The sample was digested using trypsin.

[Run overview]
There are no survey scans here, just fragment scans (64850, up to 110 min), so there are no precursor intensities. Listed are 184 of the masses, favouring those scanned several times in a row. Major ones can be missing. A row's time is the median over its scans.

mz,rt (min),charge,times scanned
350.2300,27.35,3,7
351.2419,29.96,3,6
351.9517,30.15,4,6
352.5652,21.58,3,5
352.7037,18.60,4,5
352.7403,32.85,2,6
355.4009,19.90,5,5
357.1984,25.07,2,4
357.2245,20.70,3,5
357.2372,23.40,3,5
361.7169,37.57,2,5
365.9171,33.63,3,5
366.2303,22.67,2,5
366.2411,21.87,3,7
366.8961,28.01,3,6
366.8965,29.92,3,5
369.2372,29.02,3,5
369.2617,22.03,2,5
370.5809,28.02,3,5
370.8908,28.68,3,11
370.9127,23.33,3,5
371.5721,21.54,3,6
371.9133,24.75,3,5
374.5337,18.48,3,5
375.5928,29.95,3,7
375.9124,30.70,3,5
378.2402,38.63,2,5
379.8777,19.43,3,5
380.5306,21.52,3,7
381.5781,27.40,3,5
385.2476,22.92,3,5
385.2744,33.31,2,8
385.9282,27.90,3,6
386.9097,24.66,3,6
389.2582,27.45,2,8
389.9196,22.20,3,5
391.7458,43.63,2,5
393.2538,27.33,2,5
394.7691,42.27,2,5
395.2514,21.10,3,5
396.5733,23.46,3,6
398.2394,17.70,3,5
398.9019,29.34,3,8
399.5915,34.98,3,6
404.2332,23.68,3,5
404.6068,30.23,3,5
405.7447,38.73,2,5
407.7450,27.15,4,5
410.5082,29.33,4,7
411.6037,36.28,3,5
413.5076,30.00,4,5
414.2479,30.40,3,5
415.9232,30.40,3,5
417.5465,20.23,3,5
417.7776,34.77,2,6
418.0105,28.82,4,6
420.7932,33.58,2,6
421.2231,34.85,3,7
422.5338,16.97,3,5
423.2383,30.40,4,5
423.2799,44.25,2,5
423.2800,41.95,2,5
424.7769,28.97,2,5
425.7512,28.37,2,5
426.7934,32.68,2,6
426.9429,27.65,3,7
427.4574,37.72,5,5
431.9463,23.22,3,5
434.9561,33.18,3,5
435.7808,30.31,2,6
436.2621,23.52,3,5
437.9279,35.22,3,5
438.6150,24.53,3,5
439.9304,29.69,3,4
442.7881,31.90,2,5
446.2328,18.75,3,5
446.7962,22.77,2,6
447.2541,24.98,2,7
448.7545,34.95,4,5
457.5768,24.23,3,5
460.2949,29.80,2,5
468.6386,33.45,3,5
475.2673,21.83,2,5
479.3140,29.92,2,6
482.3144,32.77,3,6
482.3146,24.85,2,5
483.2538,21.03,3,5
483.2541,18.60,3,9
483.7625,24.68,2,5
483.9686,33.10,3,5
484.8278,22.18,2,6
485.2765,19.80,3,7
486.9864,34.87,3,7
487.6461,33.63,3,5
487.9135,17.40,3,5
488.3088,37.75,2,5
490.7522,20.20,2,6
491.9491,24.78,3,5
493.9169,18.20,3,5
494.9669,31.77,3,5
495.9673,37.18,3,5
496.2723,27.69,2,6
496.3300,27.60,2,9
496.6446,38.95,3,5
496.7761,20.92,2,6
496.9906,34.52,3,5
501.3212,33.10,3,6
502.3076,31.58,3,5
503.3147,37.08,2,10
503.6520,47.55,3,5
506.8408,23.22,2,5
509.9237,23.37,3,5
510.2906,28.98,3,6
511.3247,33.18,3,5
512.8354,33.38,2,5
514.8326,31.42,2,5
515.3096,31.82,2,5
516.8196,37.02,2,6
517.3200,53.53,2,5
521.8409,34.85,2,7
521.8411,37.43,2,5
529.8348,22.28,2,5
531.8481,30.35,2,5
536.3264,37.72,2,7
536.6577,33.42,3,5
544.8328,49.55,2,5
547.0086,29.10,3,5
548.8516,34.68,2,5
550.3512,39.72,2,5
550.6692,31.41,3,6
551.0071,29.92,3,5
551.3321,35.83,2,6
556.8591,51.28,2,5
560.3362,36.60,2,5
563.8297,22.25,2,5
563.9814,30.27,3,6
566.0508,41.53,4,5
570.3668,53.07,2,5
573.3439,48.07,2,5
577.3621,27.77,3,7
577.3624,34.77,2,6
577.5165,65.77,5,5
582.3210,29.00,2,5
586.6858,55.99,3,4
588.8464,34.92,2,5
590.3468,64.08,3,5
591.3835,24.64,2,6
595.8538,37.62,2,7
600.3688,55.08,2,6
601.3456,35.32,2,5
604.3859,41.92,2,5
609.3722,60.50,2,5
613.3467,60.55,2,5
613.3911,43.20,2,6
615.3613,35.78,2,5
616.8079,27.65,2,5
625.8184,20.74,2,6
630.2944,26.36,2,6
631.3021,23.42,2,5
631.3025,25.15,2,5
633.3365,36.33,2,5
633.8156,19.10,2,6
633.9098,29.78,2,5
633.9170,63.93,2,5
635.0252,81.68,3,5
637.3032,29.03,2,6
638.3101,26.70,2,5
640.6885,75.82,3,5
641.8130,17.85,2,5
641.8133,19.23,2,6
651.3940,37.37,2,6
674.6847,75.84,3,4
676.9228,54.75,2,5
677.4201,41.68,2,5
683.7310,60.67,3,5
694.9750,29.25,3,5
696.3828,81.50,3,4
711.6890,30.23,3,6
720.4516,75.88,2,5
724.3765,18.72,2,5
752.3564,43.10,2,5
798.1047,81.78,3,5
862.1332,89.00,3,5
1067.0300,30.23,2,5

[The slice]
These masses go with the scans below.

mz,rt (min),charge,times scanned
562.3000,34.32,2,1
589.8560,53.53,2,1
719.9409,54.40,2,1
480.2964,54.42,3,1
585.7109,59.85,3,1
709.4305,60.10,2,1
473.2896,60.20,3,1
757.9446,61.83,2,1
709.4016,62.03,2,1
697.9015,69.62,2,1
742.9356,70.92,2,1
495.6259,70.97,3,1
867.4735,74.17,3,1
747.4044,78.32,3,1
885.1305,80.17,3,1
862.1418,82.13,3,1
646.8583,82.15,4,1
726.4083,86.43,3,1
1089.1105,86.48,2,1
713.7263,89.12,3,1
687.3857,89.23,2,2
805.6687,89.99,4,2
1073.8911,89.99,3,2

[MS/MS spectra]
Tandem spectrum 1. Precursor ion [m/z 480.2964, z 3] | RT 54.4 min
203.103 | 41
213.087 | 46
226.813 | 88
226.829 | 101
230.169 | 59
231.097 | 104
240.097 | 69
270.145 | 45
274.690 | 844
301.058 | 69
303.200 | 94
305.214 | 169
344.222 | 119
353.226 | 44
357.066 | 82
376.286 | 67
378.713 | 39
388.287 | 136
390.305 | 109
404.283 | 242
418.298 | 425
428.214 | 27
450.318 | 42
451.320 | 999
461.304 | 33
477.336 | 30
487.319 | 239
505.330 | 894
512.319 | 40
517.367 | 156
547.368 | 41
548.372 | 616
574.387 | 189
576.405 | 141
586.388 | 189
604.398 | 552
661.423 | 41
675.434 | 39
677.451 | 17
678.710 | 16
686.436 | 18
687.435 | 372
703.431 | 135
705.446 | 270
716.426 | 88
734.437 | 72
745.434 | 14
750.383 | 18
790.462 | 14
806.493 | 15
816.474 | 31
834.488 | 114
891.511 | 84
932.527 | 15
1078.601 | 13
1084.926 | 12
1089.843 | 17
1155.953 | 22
What each peak is:
y1 +K(+304.21) 451.320
y2 +P 548.372
y2++ 274.690
y3++ +G 303.200
y4 +E 734.437
b1 +(+304.21)-I 418.298
b2 +S 505.330
b3 +V 604.398
b4 +T 705.446
b5 +E 834.488
b6 +G 891.511
y4-H2O 716.426
b2-H2O 487.319
b3-H2O 586.388
b4-H2O 687.435
b5-H2O 816.474
a1 390.305
a2 477.336
a3 576.405
a4 677.451
a5 806.493
internal-TE-CO 203.103
internal-TE-H2O 213.087
internal-TE 231.097
intact tag 305.214
Candidates, best first:
  (+304.21)-ISVTEGPK(+304.21) (prob. 0.99)

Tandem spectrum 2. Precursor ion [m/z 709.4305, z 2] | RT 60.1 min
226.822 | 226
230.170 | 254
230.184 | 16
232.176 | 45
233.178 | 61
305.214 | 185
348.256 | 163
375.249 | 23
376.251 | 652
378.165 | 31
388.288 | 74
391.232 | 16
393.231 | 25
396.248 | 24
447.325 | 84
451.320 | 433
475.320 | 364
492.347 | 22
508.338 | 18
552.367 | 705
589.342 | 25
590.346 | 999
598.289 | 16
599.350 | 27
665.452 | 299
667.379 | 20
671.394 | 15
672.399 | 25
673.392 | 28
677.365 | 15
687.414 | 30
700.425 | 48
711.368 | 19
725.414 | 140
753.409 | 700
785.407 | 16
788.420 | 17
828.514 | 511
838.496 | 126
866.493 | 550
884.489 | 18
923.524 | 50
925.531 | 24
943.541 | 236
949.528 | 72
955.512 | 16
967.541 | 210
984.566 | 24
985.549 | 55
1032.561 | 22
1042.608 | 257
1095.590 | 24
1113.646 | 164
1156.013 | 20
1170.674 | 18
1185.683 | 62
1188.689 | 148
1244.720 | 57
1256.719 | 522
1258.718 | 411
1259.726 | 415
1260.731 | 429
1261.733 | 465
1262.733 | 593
What each peak is:
y1 +K(+304.21) 451.320
y2 +T 552.367
y3 +I 665.452
y4 +Y 828.514
y5 +D 943.541
y6 +V 1042.608
b1 +(+304.21)-A 376.251
b2 +V 475.320
b3 +D 590.346
b4 +Y 753.409
b5 +I 866.493
b6 +T 967.541
y5-H2O 925.531
b6-H2O 949.528
a1 348.256
a2 447.325
a4 725.414
a5 838.496
parent-H2O++ 700.425
internal-VDY 378.165
intact tag 305.214
Candidates, best first:
  (+304.21)-AVDYITK(+304.21) (prob. 0.99)

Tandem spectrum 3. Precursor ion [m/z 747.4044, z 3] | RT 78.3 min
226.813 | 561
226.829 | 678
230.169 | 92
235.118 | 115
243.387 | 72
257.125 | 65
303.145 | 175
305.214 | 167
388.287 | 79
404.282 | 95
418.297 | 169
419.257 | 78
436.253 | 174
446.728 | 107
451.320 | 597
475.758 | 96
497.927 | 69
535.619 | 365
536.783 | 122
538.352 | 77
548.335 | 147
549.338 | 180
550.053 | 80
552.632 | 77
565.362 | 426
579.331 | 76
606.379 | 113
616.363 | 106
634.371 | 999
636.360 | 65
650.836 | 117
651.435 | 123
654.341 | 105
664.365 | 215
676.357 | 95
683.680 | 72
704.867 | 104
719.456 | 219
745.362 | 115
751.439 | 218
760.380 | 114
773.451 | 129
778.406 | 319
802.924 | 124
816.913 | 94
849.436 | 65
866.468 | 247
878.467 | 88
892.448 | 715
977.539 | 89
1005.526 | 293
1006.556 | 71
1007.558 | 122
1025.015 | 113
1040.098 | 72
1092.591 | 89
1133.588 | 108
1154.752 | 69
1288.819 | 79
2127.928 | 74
What each peak is:
y1 +K(+304.21) 451.320
y2 +N 565.362
y3 +W 751.439
y4 +D 866.468
b1 +(+304.21)-M 436.253
b2 +L 549.338
b3 +D 664.365
b4 +N 778.406
b5 +N 892.448
b6 +I 1005.526
b7 +Q 1133.588
y2-NH3 548.335
y4-NH3 849.436
a6 977.539
intact tag 305.214
Candidates, best first:
  (+304.21)-MLDNNIQQLDWNK(+304.21) (prob. 0.99)

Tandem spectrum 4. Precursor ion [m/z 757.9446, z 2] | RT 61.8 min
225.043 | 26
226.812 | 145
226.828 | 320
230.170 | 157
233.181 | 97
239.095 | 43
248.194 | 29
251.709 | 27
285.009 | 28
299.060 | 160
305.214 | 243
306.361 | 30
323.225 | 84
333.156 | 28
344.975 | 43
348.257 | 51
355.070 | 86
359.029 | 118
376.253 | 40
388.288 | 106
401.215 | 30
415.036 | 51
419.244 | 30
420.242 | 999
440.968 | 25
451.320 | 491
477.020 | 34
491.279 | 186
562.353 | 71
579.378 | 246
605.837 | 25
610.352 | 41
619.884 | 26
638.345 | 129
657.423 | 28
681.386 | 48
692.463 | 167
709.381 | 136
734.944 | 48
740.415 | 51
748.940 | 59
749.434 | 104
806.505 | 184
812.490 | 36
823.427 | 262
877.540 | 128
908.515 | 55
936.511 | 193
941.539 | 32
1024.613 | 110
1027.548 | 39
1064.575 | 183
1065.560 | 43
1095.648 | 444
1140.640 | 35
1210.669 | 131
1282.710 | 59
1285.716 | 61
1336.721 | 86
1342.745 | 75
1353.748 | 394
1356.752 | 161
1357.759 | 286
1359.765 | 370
What each peak is:
y1 +K(+304.21) 451.320
y2 +Q 579.378
y3 +L 692.463
y4 +N 806.505
y5 +A 877.540
y6 +F 1024.613
y7 +A 1095.648
b1 +(+304.21)-N(+0.98) 420.242
b2 +A 491.279
b3 +F 638.345
b4 +A 709.381
b5 +N 823.427
b6 +L 936.511
b7 +Q 1064.575
y2-NH3 562.353
a3 610.352
a4 681.386
a6 908.515
parent-H2O++ 748.940
parent-NH3++ 749.434
internal-FAN 333.156
intact tag 305.214
Candidates, best first:
  (+304.21)-N(+0.98)AFANLQK(+304.21) (prob. 0.99)

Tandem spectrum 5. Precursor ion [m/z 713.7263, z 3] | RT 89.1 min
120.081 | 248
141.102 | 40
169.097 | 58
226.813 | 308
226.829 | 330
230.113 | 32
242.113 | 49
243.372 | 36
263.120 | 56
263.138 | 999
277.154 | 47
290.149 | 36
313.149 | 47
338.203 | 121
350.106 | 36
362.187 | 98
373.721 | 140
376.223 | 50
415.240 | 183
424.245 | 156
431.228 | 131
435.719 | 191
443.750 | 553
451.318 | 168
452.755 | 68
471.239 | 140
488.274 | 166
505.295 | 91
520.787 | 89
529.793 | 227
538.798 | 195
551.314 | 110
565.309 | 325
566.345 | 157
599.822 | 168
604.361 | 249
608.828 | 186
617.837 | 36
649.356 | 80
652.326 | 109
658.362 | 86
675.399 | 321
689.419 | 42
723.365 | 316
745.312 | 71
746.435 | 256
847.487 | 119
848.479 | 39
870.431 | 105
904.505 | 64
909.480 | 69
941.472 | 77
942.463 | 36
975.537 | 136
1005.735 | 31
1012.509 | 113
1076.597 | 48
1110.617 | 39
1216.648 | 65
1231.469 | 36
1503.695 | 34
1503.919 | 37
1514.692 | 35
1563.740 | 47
What each peak is: none
Candidates, best first: unassigned

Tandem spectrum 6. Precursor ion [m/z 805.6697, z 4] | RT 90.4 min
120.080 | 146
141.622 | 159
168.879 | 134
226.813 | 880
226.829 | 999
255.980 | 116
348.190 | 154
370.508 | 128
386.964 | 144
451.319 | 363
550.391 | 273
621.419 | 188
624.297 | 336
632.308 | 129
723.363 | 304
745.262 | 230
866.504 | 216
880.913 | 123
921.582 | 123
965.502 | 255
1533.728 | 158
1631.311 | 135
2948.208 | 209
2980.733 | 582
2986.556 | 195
What each peak is:
y1 +K(+304.21) 451.319
y2 +V 550.391
y3 +A 621.419
y5 +MN 866.504
b3 +(+304.21)-GM(+15.99)D 624.297
b4 +V 723.363
b6 +LE 965.502
immonium F 120.080
Candidates, best first:
  (+304.21)-GM(+15.99)DVLEFGGIEPNPAYETLMNAVK(+304.21) (prob. 0.90)

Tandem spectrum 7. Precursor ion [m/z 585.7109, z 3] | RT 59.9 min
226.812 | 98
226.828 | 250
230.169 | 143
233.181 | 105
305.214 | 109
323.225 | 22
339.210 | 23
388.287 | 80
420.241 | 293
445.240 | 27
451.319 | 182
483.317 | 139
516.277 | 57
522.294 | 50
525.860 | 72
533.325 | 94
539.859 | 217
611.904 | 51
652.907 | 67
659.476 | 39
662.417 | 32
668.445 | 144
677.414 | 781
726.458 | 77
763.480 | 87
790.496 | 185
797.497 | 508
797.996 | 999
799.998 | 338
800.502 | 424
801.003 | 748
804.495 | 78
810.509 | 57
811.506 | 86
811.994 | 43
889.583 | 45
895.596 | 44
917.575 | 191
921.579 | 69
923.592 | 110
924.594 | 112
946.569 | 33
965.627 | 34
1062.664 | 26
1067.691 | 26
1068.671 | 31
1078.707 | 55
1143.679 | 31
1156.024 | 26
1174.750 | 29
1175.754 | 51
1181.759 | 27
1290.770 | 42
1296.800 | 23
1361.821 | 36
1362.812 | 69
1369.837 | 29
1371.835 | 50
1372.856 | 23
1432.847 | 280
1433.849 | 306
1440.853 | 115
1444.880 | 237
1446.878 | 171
What each peak is:
y1 +K(+304.21) 451.319
y3 +PE 677.414
y3++ 339.210
y4 +L 790.496
y5++ +K(+304.21) 611.904
y6++ +I 668.445
b1 +(+304.21)-D 420.241
b2 +I 533.325
b3 +K(+304.21) 965.627
b3++ 483.317
b4 +L 1078.707
b4++ 539.859
b5 +P 1175.754
b6++ +E 652.907
internal-IK(+304.21)L 659.476
intact tag 305.214
Candidates, best first:
  (+304.21)-DIK(+304.21)LPEK(+304.21) (prob. 0.80)
  (+304.21)-DLK(+304.21)LPEK(+304.21) (prob. 0.15)

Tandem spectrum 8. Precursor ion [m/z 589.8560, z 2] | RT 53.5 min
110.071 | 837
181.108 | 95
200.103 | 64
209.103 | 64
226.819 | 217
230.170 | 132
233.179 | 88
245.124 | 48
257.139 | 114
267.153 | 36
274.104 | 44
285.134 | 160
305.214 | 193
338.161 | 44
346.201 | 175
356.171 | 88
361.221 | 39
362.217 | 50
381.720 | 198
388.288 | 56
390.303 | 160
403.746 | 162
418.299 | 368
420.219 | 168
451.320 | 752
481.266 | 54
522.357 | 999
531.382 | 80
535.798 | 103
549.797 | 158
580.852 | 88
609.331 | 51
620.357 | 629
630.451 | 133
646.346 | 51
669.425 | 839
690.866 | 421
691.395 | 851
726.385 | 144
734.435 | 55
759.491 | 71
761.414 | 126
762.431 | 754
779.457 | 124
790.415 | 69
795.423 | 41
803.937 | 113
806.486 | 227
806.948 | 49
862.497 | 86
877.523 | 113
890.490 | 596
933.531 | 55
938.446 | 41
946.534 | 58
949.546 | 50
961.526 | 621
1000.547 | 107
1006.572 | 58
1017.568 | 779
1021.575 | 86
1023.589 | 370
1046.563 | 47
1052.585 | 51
What each peak is:
y4 420.219
y7 +LVE 761.414
b1 +(+304.21)-I 418.299
b2 +L 531.382
b3 +V 630.451
b4 +E 759.491
y2-NH3 245.124
a1 390.303
parent-H2O++ 580.852
intact tag 305.214
Candidates, best first:
  (+304.21)-ILVEGTSR (prob. 0.90)
Likely also present: (+304.21)-ISDAAQAHFAK(+304.21) [z=3] - y1 451.320, y2 522.357, b3 620.357, y3 669.425, b4 691.395, b5 762.431, y4 806.486, y5 877.523, b6 890.490, b7 961.526

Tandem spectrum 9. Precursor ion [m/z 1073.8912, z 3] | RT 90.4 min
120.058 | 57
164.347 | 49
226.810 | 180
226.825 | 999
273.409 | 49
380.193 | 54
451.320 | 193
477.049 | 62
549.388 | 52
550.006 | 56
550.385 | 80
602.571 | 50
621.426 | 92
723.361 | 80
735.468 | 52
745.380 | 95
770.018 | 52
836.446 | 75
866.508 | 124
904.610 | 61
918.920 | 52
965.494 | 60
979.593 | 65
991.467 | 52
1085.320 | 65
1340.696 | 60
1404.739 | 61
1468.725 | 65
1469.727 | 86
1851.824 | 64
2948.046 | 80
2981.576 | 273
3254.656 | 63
Same neutral mass as scan 6, at another charge and at about the same time. The peaks in common include scan 6's b4, b6, y1, y2, y3 and y5.
What each peak is:
y1 +K(+304.21) 451.320
y2 +V 550.385
y3 +A 621.426
y4 +N 735.468
y5 +M 866.508
y6 +L 979.593
b4 723.361
b5 +L 836.446
b6 +E 965.494
b11 1468.725
b11-CH4SO 1404.739
internal-PNPA 380.193
b11 isotope 1469.727
Candidates, best first:
  (+304.21)-GM(+15.99)DVLEFGGIEPNPAYETLMNAVK(+304.21) (prob. 0.90)

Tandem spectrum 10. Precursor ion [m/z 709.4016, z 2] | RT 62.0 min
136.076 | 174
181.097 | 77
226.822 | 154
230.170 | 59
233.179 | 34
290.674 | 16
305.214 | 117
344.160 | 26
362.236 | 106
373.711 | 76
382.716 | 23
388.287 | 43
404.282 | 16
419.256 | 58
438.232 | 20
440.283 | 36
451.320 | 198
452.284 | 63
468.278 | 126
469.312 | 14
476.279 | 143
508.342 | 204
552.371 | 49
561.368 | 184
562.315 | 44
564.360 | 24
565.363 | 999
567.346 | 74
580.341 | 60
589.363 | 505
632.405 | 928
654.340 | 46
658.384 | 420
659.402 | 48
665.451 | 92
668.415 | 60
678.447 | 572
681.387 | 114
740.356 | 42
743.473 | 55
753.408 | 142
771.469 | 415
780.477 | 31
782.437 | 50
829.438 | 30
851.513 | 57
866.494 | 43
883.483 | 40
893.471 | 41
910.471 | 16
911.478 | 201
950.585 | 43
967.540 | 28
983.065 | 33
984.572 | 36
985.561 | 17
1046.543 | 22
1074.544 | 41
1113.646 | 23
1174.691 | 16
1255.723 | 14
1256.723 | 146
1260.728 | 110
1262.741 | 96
What each peak is:
y1 +K(+304.21) 451.320
y2 +G 508.342
y3 +G 565.363
y4 +L 678.447
y5 +C(+47.98) 829.438
b1 +(+304.21)-G 362.236
b2 +G 419.256
b3 +G 476.279
b4 +L 589.363
b5 +C(+47.98) 740.356
b7 +LG 910.471
a4 561.368
intact tag 305.214
Candidates, best first:
  (+304.21)-GGGLC(+47.98)LGGK(+304.21) (prob. 0.90)

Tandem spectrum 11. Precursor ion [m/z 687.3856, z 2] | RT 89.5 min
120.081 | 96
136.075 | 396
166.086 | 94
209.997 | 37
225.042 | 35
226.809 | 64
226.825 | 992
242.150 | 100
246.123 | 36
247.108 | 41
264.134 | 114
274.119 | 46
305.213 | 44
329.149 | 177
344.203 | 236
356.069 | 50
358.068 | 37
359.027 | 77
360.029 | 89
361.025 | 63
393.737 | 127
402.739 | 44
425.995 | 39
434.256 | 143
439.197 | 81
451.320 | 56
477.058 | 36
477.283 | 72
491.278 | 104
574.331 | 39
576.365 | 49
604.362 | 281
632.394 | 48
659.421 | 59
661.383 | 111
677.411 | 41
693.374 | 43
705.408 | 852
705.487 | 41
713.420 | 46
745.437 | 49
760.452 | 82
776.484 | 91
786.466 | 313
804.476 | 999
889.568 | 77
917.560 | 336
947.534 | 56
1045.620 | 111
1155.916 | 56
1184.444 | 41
What each peak is:
y1 +F 166.086
y2 +Y 329.149
b1 +(+304.21)-E 434.256
b2 +G 491.278
b3 +L 604.362
b4 +T 705.408
b5 +V 804.476
b6 +I 917.560
b7 +Q 1045.620
y3-H2O 439.197
b5-H2O 786.466
a3 576.365
a4 677.411
a5 776.484
a6 889.568
internal-IQ 242.150
immonium F 120.081
immonium Y 136.075
intact tag 305.213
Candidates, best first:
  (+304.21)-EGLTVIQYF (prob. 0.99)

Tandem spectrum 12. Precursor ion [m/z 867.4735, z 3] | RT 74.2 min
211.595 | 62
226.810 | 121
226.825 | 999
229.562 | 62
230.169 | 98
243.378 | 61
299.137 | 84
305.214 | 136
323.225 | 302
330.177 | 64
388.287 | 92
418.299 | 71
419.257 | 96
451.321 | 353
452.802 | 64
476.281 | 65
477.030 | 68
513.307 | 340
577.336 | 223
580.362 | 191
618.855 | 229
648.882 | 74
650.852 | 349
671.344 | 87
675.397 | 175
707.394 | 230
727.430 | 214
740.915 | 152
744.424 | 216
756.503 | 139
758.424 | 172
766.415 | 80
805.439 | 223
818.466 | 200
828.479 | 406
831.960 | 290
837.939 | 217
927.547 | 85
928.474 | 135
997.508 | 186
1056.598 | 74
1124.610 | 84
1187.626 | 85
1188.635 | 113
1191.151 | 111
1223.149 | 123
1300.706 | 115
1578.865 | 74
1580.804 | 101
What each peak is:
y1 +K(+304.21) 451.321
y2 +E 580.362
y3 +F 727.430
y4 +T 828.479
y5 +V 927.547
y6 +E 1056.598
y7 +M 1187.626
b4 756.503
b7++ +PGD 513.307
b8++ +Q 577.336
b9 +M(+15.99) 1300.706
b9++ 650.852
b10++ +I 707.394
intact tag 305.214
y7 isotope 1188.635
Candidates, best first:
  (+304.21)-RPVVPGDQM(+15.99)IMEVTFEK(+304.21) (prob. 0.99)

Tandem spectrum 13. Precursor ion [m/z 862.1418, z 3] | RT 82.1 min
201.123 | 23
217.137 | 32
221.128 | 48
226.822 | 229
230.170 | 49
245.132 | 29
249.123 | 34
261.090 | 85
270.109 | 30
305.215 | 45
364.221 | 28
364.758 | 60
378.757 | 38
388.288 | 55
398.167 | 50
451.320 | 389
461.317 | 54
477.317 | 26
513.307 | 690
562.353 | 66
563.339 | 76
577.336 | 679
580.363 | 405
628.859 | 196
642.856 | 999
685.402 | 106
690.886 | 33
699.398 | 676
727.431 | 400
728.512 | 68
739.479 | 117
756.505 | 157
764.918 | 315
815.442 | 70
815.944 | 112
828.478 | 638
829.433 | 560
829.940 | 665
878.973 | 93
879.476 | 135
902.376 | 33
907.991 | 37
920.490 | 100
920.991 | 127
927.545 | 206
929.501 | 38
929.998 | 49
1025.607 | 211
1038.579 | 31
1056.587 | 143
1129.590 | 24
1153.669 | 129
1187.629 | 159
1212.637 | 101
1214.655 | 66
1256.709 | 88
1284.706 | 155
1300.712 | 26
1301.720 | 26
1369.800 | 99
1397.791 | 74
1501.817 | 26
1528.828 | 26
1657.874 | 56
Relative to scan 12, this peptide measures about 16.00 Da lighter. Shared peaks include scan 12's b8++, y1, y2, y3, y4, y5, y6 and y7. Moved by the same mass, divided by the ion's charge: scan 12's b9 to 1284.706, b9++ to 642.856, b10++ to 699.398.
What each peak is:
y1 +K(+304.21) 451.320
y2 +E 580.363
y3 +F 727.431
y3++ 364.221
y4 +T 828.478
y5 +V 927.545
y6 +E 1056.587
y7 +M 1187.629
y8 +I 1300.712
b1 +(+304.21)-R 461.317
b4 +PVV 756.505
b4++ 378.757
b7 +PGD 1025.607
b7++ 513.307
b8 +Q 1153.669
b8++ 577.336
b9 +M 1284.706
b9++ 642.856
b10 +I 1397.791
b10++ 699.398
b11 +M 1528.828
b11++ 764.918
b12 +E 1657.874
b12++ 829.433
b13++ +V 878.973
b14++ +T 929.501
y2-H2O 562.353
y2-NH3 563.339
y6-H2O 1038.579
b4-NH3 739.479
b10-NH3++ 690.886
b14-H2O++ 920.490
b14-NH3++ 920.991
a4 728.512
a9 1256.709
a10 1369.800
internal-VT 201.123
internal-MI-CO 217.137
internal-TF-CO 221.128
internal-MI 245.132
internal-TF 249.123
internal-ME 261.090
internal-PGD 270.109
internal-PGDQ 398.167
intact tag 305.215
b12++ isotope 829.940
b13++ isotope 879.476
b14++ isotope 929.998
y8 isotope 1301.720
Candidates, best first:
  (+304.21)-RPVVPGDQMIMEVTFEK(+304.21) (prob. 0.99)

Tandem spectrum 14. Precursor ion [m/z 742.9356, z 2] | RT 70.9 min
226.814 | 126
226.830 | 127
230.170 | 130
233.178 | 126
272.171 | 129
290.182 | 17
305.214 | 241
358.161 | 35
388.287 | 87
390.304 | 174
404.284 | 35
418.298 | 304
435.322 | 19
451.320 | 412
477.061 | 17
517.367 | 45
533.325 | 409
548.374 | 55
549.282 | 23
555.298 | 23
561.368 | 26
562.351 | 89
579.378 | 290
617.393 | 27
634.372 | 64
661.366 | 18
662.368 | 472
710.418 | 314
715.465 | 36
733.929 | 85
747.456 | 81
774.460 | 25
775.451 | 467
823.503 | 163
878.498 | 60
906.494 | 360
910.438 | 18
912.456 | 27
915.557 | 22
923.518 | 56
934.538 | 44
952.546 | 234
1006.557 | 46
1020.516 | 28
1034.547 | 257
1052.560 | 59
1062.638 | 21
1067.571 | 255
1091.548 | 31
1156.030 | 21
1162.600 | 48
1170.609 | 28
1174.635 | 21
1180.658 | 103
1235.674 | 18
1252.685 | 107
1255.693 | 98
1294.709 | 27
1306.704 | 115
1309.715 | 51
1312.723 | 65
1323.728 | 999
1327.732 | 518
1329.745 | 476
What each peak is:
y1 +K(+304.21) 451.320
y2 +Q 579.378
y3 +M 710.418
y4 +L 823.503
y5 +E 952.546
y6 +D 1067.571
b1 +(+304.21)-I 418.298
b2 +D 533.325
b3 +E 662.368
b4 +L 775.451
b5 +M 906.494
b6 +Q 1034.547
y2-H2O 561.368
y2-NH3 562.351
y5-H2O 934.538
a1 390.304
a3 634.372
a4 747.456
a5 878.498
a6 1006.557
parent-H2O++ 733.929
internal-DEL 358.161
intact tag 305.214
Candidates, best first:
  (+304.21)-IDELMQK(+304.21) (prob. 0.99)

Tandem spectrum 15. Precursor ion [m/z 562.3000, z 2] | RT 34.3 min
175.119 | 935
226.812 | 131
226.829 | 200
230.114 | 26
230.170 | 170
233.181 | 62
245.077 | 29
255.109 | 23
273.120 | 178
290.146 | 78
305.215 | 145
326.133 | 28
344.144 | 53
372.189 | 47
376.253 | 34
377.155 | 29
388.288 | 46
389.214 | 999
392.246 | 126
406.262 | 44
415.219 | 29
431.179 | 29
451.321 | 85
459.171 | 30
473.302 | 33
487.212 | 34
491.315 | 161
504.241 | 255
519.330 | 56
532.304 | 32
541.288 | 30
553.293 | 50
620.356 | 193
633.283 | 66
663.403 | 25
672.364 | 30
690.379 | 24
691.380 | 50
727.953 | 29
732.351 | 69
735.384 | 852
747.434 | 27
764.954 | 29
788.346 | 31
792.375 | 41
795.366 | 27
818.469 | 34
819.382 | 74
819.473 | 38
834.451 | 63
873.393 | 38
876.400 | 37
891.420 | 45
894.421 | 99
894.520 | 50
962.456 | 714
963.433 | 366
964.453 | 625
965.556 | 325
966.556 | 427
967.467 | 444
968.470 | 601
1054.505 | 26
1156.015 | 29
What each peak is:
y1 +R 175.119
y2 +D 290.146
y3 +V 389.214
y4 +D 504.241
y5 +E 633.283
y6 +V 732.351
b1 +(+304.21)-S 392.246
b2 +V 491.315
b3 +E 620.356
b4 +D 735.384
b5 +V 834.451
y2-NH3 273.120
y3-NH3 372.189
y4-NH3 487.212
b2-H2O 473.302
parent-H2O++ 553.293
internal-ED 245.077
internal-VED-H2O 326.133
internal-VED 344.144
internal-EDVD 459.171
intact tag 305.215
Candidates, best first:
  (+304.21)-SVEDVDR (prob. 0.99)

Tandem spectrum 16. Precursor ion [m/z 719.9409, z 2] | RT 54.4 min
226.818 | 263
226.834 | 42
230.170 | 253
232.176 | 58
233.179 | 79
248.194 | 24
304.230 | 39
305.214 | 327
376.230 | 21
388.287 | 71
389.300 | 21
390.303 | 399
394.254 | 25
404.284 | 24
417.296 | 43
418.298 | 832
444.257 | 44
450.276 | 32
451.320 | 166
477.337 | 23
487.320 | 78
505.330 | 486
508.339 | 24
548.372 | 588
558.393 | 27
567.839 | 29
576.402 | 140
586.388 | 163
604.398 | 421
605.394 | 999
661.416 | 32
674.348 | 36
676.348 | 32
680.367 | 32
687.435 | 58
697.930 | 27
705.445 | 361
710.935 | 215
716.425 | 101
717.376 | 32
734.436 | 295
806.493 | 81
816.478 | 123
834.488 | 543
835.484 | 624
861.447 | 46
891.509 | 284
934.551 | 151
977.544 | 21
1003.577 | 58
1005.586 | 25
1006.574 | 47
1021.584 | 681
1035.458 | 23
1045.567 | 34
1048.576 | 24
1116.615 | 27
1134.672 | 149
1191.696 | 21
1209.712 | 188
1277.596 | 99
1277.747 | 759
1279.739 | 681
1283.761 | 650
Same neutral mass as scan 1, at another charge and at about the same time. Shared peaks include that scan's b2, b3, b4, b5, b6, y1, y2 and y4.
What each peak is:
y1 +K(+304.21) 451.320
y2 +P 548.372
y3 +G 605.394
y4 +E 734.436
y5 +T 835.484
y6 +V 934.551
y7 +S 1021.584
b1 +(+304.21)-I 418.298
b2 +S 505.330
b3 +V 604.398
b4 +T 705.445
b5 +E 834.488
b6 +G 891.509
y4-H2O 716.425
y7-H2O 1003.577
b2-H2O 487.320
b3-H2O 586.388
b4-H2O 687.435
b5-H2O 816.478
a1 390.303
a2 477.337
a3 576.402
a5 806.493
parent-H2O++ 710.935
intact tag 305.214
Candidates, best first:
  (+304.21)-ISVTEGPK(+304.21) (prob. 0.99)

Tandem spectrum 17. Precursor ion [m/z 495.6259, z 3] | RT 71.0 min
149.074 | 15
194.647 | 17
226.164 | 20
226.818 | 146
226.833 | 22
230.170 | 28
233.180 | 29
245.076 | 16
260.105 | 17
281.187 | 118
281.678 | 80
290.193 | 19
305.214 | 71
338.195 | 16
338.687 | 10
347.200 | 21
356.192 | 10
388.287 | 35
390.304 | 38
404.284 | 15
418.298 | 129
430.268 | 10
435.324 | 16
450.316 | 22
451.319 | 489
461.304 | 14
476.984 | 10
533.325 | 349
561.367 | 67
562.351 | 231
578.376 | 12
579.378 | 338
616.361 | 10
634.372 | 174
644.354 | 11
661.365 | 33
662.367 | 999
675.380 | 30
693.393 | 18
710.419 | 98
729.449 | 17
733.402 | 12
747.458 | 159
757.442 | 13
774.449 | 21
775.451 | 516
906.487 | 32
Same neutral mass as scan 14, at another charge and at about the same time. Shared peaks include that scan's b1, b2, b3, b4, b5, y1, y2 and y3.
What each peak is:
y1 +K(+304.21) 451.319
y1++ 226.164
y2 +Q 579.378
y2++ 290.193
y3 +M 710.419
b1 +(+304.21)-I 418.298
b2 +D 533.325
b3 +E 662.367
b4 +L 775.451
b5 +M 906.487
y2-H2O 561.367
y2-NH3 562.351
y2-NH3++ 281.678
y3-NH3 693.393
y3-NH3++ 347.200
b3-H2O 644.354
b4-H2O 757.442
a1 390.304
a3 634.372
a4 747.458
internal-DE 245.076
internal-MQ 260.105
intact tag 305.214
Candidates, best first:
  (+304.21)-IDELMQK(+304.21) (prob. 0.99)

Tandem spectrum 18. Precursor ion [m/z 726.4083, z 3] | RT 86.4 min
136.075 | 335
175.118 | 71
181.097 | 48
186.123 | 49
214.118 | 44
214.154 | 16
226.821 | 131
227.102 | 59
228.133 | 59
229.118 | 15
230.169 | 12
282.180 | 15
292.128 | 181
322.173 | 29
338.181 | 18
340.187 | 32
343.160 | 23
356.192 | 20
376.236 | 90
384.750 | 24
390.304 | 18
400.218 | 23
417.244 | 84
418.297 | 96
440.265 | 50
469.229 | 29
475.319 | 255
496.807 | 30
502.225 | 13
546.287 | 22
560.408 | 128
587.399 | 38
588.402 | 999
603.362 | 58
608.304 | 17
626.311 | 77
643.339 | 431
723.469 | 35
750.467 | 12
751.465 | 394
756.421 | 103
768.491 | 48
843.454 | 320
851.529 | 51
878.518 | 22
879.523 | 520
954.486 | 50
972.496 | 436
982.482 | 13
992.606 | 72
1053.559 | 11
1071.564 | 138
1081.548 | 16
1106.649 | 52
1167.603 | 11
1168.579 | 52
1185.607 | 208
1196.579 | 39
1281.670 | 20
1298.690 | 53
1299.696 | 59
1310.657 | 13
What each peak is:
y1 +R 175.118
y3 +LE 417.244
y4 +E 546.287
y5 +P 643.339
y5++ 322.173
y6 +L 756.421
y7 +S 843.454
y8 +E 972.496
y9 +V 1071.564
y10 +N 1185.607
y11 +I 1298.690
b1 +(+304.21)-L 418.297
b2 +G 475.319
b3 +I 588.402
b4 +Y 751.465
b5 +Q 879.523
b6 +I 992.606
b7 +N 1106.649
y3-NH3 400.218
y5-NH3 626.311
y8-H2O 954.486
y9-H2O 1053.559
y10-H2O 1167.603
y10-NH3 1168.579
y11-NH3 1281.670
a1 390.304
a3 560.408
a4 723.469
a5 851.529
internal-NV-CO 186.123
internal-NV 214.118
internal-PE 227.102
internal-IN 228.133
internal-VE 229.118
internal-YQ 292.128
internal-LPE 340.187
internal-NVE 343.160
internal-QIN 356.192
internal-PELE 469.229
immonium Y 136.075
y11 isotope 1299.696
Candidates, best first:
  (+304.21)-LGIYQINVESLPELER (prob. 0.99)

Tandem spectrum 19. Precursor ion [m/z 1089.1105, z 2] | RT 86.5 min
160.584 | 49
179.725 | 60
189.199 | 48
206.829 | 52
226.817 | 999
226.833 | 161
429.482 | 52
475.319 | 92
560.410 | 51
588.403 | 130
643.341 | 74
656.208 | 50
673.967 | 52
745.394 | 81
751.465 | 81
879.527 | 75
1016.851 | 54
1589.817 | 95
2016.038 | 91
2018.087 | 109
The same neutral mass as scan 18, at another charge and at about the same time. The peaks in common include that scan's b2, b3, b4, b5 and y5.
What each peak is:
y5 643.341
y13 1589.817
b2 +(+304.21)-LG 475.319
b3 +I 588.403
b4 +Y 751.465
b5 +Q 879.527
a3 560.410
Candidates, best first:
  (+304.21)-LGIYQINVESLPELER (prob. 0.90)

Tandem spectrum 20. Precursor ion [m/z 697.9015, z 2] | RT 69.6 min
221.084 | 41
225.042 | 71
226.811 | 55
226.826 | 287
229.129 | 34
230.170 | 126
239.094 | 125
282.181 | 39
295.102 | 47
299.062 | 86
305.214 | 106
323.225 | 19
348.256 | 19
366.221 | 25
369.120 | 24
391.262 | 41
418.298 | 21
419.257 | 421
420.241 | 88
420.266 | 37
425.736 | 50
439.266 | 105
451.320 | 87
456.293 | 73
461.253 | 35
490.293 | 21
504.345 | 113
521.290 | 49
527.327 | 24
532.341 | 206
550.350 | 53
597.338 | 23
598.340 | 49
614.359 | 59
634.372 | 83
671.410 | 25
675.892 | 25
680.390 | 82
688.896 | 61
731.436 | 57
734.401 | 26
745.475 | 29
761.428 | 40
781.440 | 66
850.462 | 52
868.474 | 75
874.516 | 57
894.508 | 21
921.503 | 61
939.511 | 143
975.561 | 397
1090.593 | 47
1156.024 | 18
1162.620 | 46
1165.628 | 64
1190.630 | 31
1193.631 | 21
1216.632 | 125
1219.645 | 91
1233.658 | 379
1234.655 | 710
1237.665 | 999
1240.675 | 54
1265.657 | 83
What each peak is:
y4 456.293
y5 +A 527.327
y6 +S 614.359
y7 +F 761.428
y8 +L 874.516
y9 +T 975.561
b1 +(+304.21)-D 420.241
b2 +T 521.290
b3 +L 634.372
b4 +F 781.440
b5 +S 868.474
b6 +A 939.511
y2-NH3 229.129
y4-NH3 439.266
y6-NH3 597.338
b5-H2O 850.462
b6-H2O 921.503
parent-H2O++ 688.896
internal-API 282.181
intact tag 305.214
Candidates, best first:
  (+304.21)-DTLFSAPIAR (prob. 0.99)

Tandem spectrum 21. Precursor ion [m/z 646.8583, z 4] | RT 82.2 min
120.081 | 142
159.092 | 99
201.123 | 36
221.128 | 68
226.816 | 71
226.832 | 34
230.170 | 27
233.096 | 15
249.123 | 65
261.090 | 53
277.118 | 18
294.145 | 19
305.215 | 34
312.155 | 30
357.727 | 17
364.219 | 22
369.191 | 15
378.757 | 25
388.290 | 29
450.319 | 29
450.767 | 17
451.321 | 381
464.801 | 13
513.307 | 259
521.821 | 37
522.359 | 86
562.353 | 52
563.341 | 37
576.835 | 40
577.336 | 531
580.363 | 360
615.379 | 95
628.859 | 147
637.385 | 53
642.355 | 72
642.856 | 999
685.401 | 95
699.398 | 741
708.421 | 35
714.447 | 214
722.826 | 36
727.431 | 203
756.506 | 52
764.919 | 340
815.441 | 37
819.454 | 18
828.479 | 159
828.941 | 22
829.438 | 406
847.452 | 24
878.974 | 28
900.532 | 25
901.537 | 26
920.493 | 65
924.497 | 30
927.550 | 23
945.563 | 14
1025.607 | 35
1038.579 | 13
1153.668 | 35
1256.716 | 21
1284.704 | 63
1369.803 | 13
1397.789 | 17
Same neutral mass as scan 13, at another charge and at about the same time. Shared peaks include scan 13's b12++, b13++, y1, y2, y3, y3++, y4 and y5.
What each peak is:
y1 +K(+304.21) 451.321
y2 +E 580.363
y3 +F 727.431
y3++ 364.219
y4 +T 828.479
y5 +V 927.550
b4 756.506
b4++ 378.757
b7 +PGD 1025.607
b7++ 513.307
b8 +Q 1153.668
b8++ 577.336
b9 +M 1284.704
b9++ 642.856
b10 +I 1397.789
b10++ 699.398
b11++ +M 764.919
b12++ +E 829.438
b13++ +V 878.974
y2-H2O 562.353
y2-NH3 563.341
y6-H2O 1038.579
b14-H2O++ 920.493
a9 1256.716
a10 1369.803
parent-H2O++++ 642.355
internal-VT 201.123
internal-TF-CO 221.128
internal-ME-CO 233.096
internal-TF 249.123
internal-ME 261.090
internal-FE 277.118
immonium F 120.081
intact tag 305.215
Candidates, best first:
  (+304.21)-RPVVPGDQMIMEVTFEK(+304.21) (prob. 0.99)
Likely also present: (+304.21)-GGPVVWLSEADAK(+304.21) [z=3] - y2 522.359, b4 615.379, y3 637.385, y4 708.421, b5 714.447, b6 900.532, y6 924.497

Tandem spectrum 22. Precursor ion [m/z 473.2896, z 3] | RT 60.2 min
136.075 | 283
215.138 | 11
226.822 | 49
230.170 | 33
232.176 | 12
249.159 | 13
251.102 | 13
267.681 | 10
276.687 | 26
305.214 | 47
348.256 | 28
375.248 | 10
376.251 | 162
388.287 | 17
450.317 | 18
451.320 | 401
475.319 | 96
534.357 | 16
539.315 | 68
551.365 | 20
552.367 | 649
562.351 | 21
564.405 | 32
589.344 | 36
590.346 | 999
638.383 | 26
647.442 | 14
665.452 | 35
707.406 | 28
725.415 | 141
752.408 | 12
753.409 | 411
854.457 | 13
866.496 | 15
The same neutral mass as scan 2, in a different charge state and at about the same time. Recurring here: scan 2's b1, b2, b3, b4, b5, y1, y2 and y3.
What each peak is:
y1 +K(+304.21) 451.320
y2 +T 552.367
y2++ 276.687
y3 +I 665.452
b1 +(+304.21)-A 376.251
b2 +V 475.319
b3 +D 590.346
b4 +Y 753.409
b5 +I 866.496
y2-H2O 534.357
y2-H2O++ 267.681
y3-H2O 647.442
a1 348.256
a3 562.351
a4 725.415
internal-IT 215.138
immonium Y 136.075
intact tag 305.214
Candidates, best first:
  (+304.21)-AVDYITK(+304.21) (prob. 0.98)

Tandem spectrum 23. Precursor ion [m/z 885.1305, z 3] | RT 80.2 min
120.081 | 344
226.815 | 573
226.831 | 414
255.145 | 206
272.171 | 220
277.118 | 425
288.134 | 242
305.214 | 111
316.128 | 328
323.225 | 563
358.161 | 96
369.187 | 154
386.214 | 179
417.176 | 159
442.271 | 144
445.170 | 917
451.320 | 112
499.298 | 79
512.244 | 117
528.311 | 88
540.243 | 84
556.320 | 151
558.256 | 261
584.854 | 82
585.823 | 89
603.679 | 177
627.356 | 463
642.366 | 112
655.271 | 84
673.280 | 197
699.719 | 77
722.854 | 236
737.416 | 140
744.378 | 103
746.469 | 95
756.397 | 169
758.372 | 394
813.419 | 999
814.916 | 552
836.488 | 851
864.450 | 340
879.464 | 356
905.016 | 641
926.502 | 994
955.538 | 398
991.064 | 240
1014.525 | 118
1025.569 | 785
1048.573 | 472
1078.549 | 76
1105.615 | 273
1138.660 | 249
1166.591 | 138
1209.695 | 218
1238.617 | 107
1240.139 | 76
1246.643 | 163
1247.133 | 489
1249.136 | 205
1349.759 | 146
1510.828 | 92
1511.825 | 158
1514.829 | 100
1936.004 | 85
What each peak is:
y2 +PR 272.171
y3 +N 386.214
y4 +I 499.298
y5 +G 556.320
y6 +A 627.356
y7 +E 756.397
y8 +G 813.419
y9 +L 926.502
y10 +V 1025.569
y11 +I 1138.660
y12 +A 1209.695
b11++ 722.854
b12++ +A 758.372
b13++ +I 814.916
b14++ +V 864.450
b22++ 1240.139
y2-NH3 255.145
y3-NH3 369.187
y14-H2O 1349.759
parent-NH3+++ 879.464
internal-FE 277.118
internal-ELD 358.161
immonium F 120.081
intact tag 305.214
Candidates, best first:
  (+304.21)-Q(-17.03)GFELDATHGTAIVLGEAGINPR (prob. 0.35)

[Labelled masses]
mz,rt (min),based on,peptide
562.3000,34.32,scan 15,(+304.21)-SVEDVDR
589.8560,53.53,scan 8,(+304.21)-ILVEGTSR
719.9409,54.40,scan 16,(+304.21)-ISVTEGPK(+304.21)
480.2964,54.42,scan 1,(+304.21)-ISVTEGPK(+304.21)
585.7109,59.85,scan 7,(+304.21)-DIK(+304.21)LPEK(+304.21) (I or L uncertain)
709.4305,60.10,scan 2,(+304.21)-AVDYITK(+304.21)
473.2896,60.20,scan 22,(+304.21)-AVDYITK(+304.21)
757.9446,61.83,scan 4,(+304.21)-N(+0.98)AFANLQK(+304.21)
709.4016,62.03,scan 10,(+304.21)-GGGLC(+47.98)LGGK(+304.21)
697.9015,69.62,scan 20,(+304.21)-DTLFSAPIAR
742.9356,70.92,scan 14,(+304.21)-IDELMQK(+304.21)
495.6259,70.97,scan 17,(+304.21)-IDELMQK(+304.21)
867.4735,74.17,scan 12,(+304.21)-RPVVPGDQM(+15.99)IMEVTFEK(+304.21)
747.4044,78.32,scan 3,(+304.21)-MLDNNIQQLDWNK(+304.21)
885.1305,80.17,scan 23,(+304.21)-Q(-17.03)GFELDATHGTAIVLGEAGINPR (only a guess)
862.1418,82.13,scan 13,(+304.21)-RPVVPGDQMIMEVTFEK(+304.21)
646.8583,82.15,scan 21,(+304.21)-RPVVPGDQMIMEVTFEK(+304.21)
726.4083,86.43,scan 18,(+304.21)-LGIYQINVESLPELER
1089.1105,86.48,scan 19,(+304.21)-LGIYQINVESLPELER
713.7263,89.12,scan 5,unlabelled
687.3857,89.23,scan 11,(+304.21)-EGLTVIQYF
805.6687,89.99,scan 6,(+304.21)-GM(+15.99)DVLEFGGIEPNPAYETLMNAVK(+304.21)
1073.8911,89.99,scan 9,(+304.21)-GM(+15.99)DVLEFGGIEPNPAYETLMNAVK(+304.21)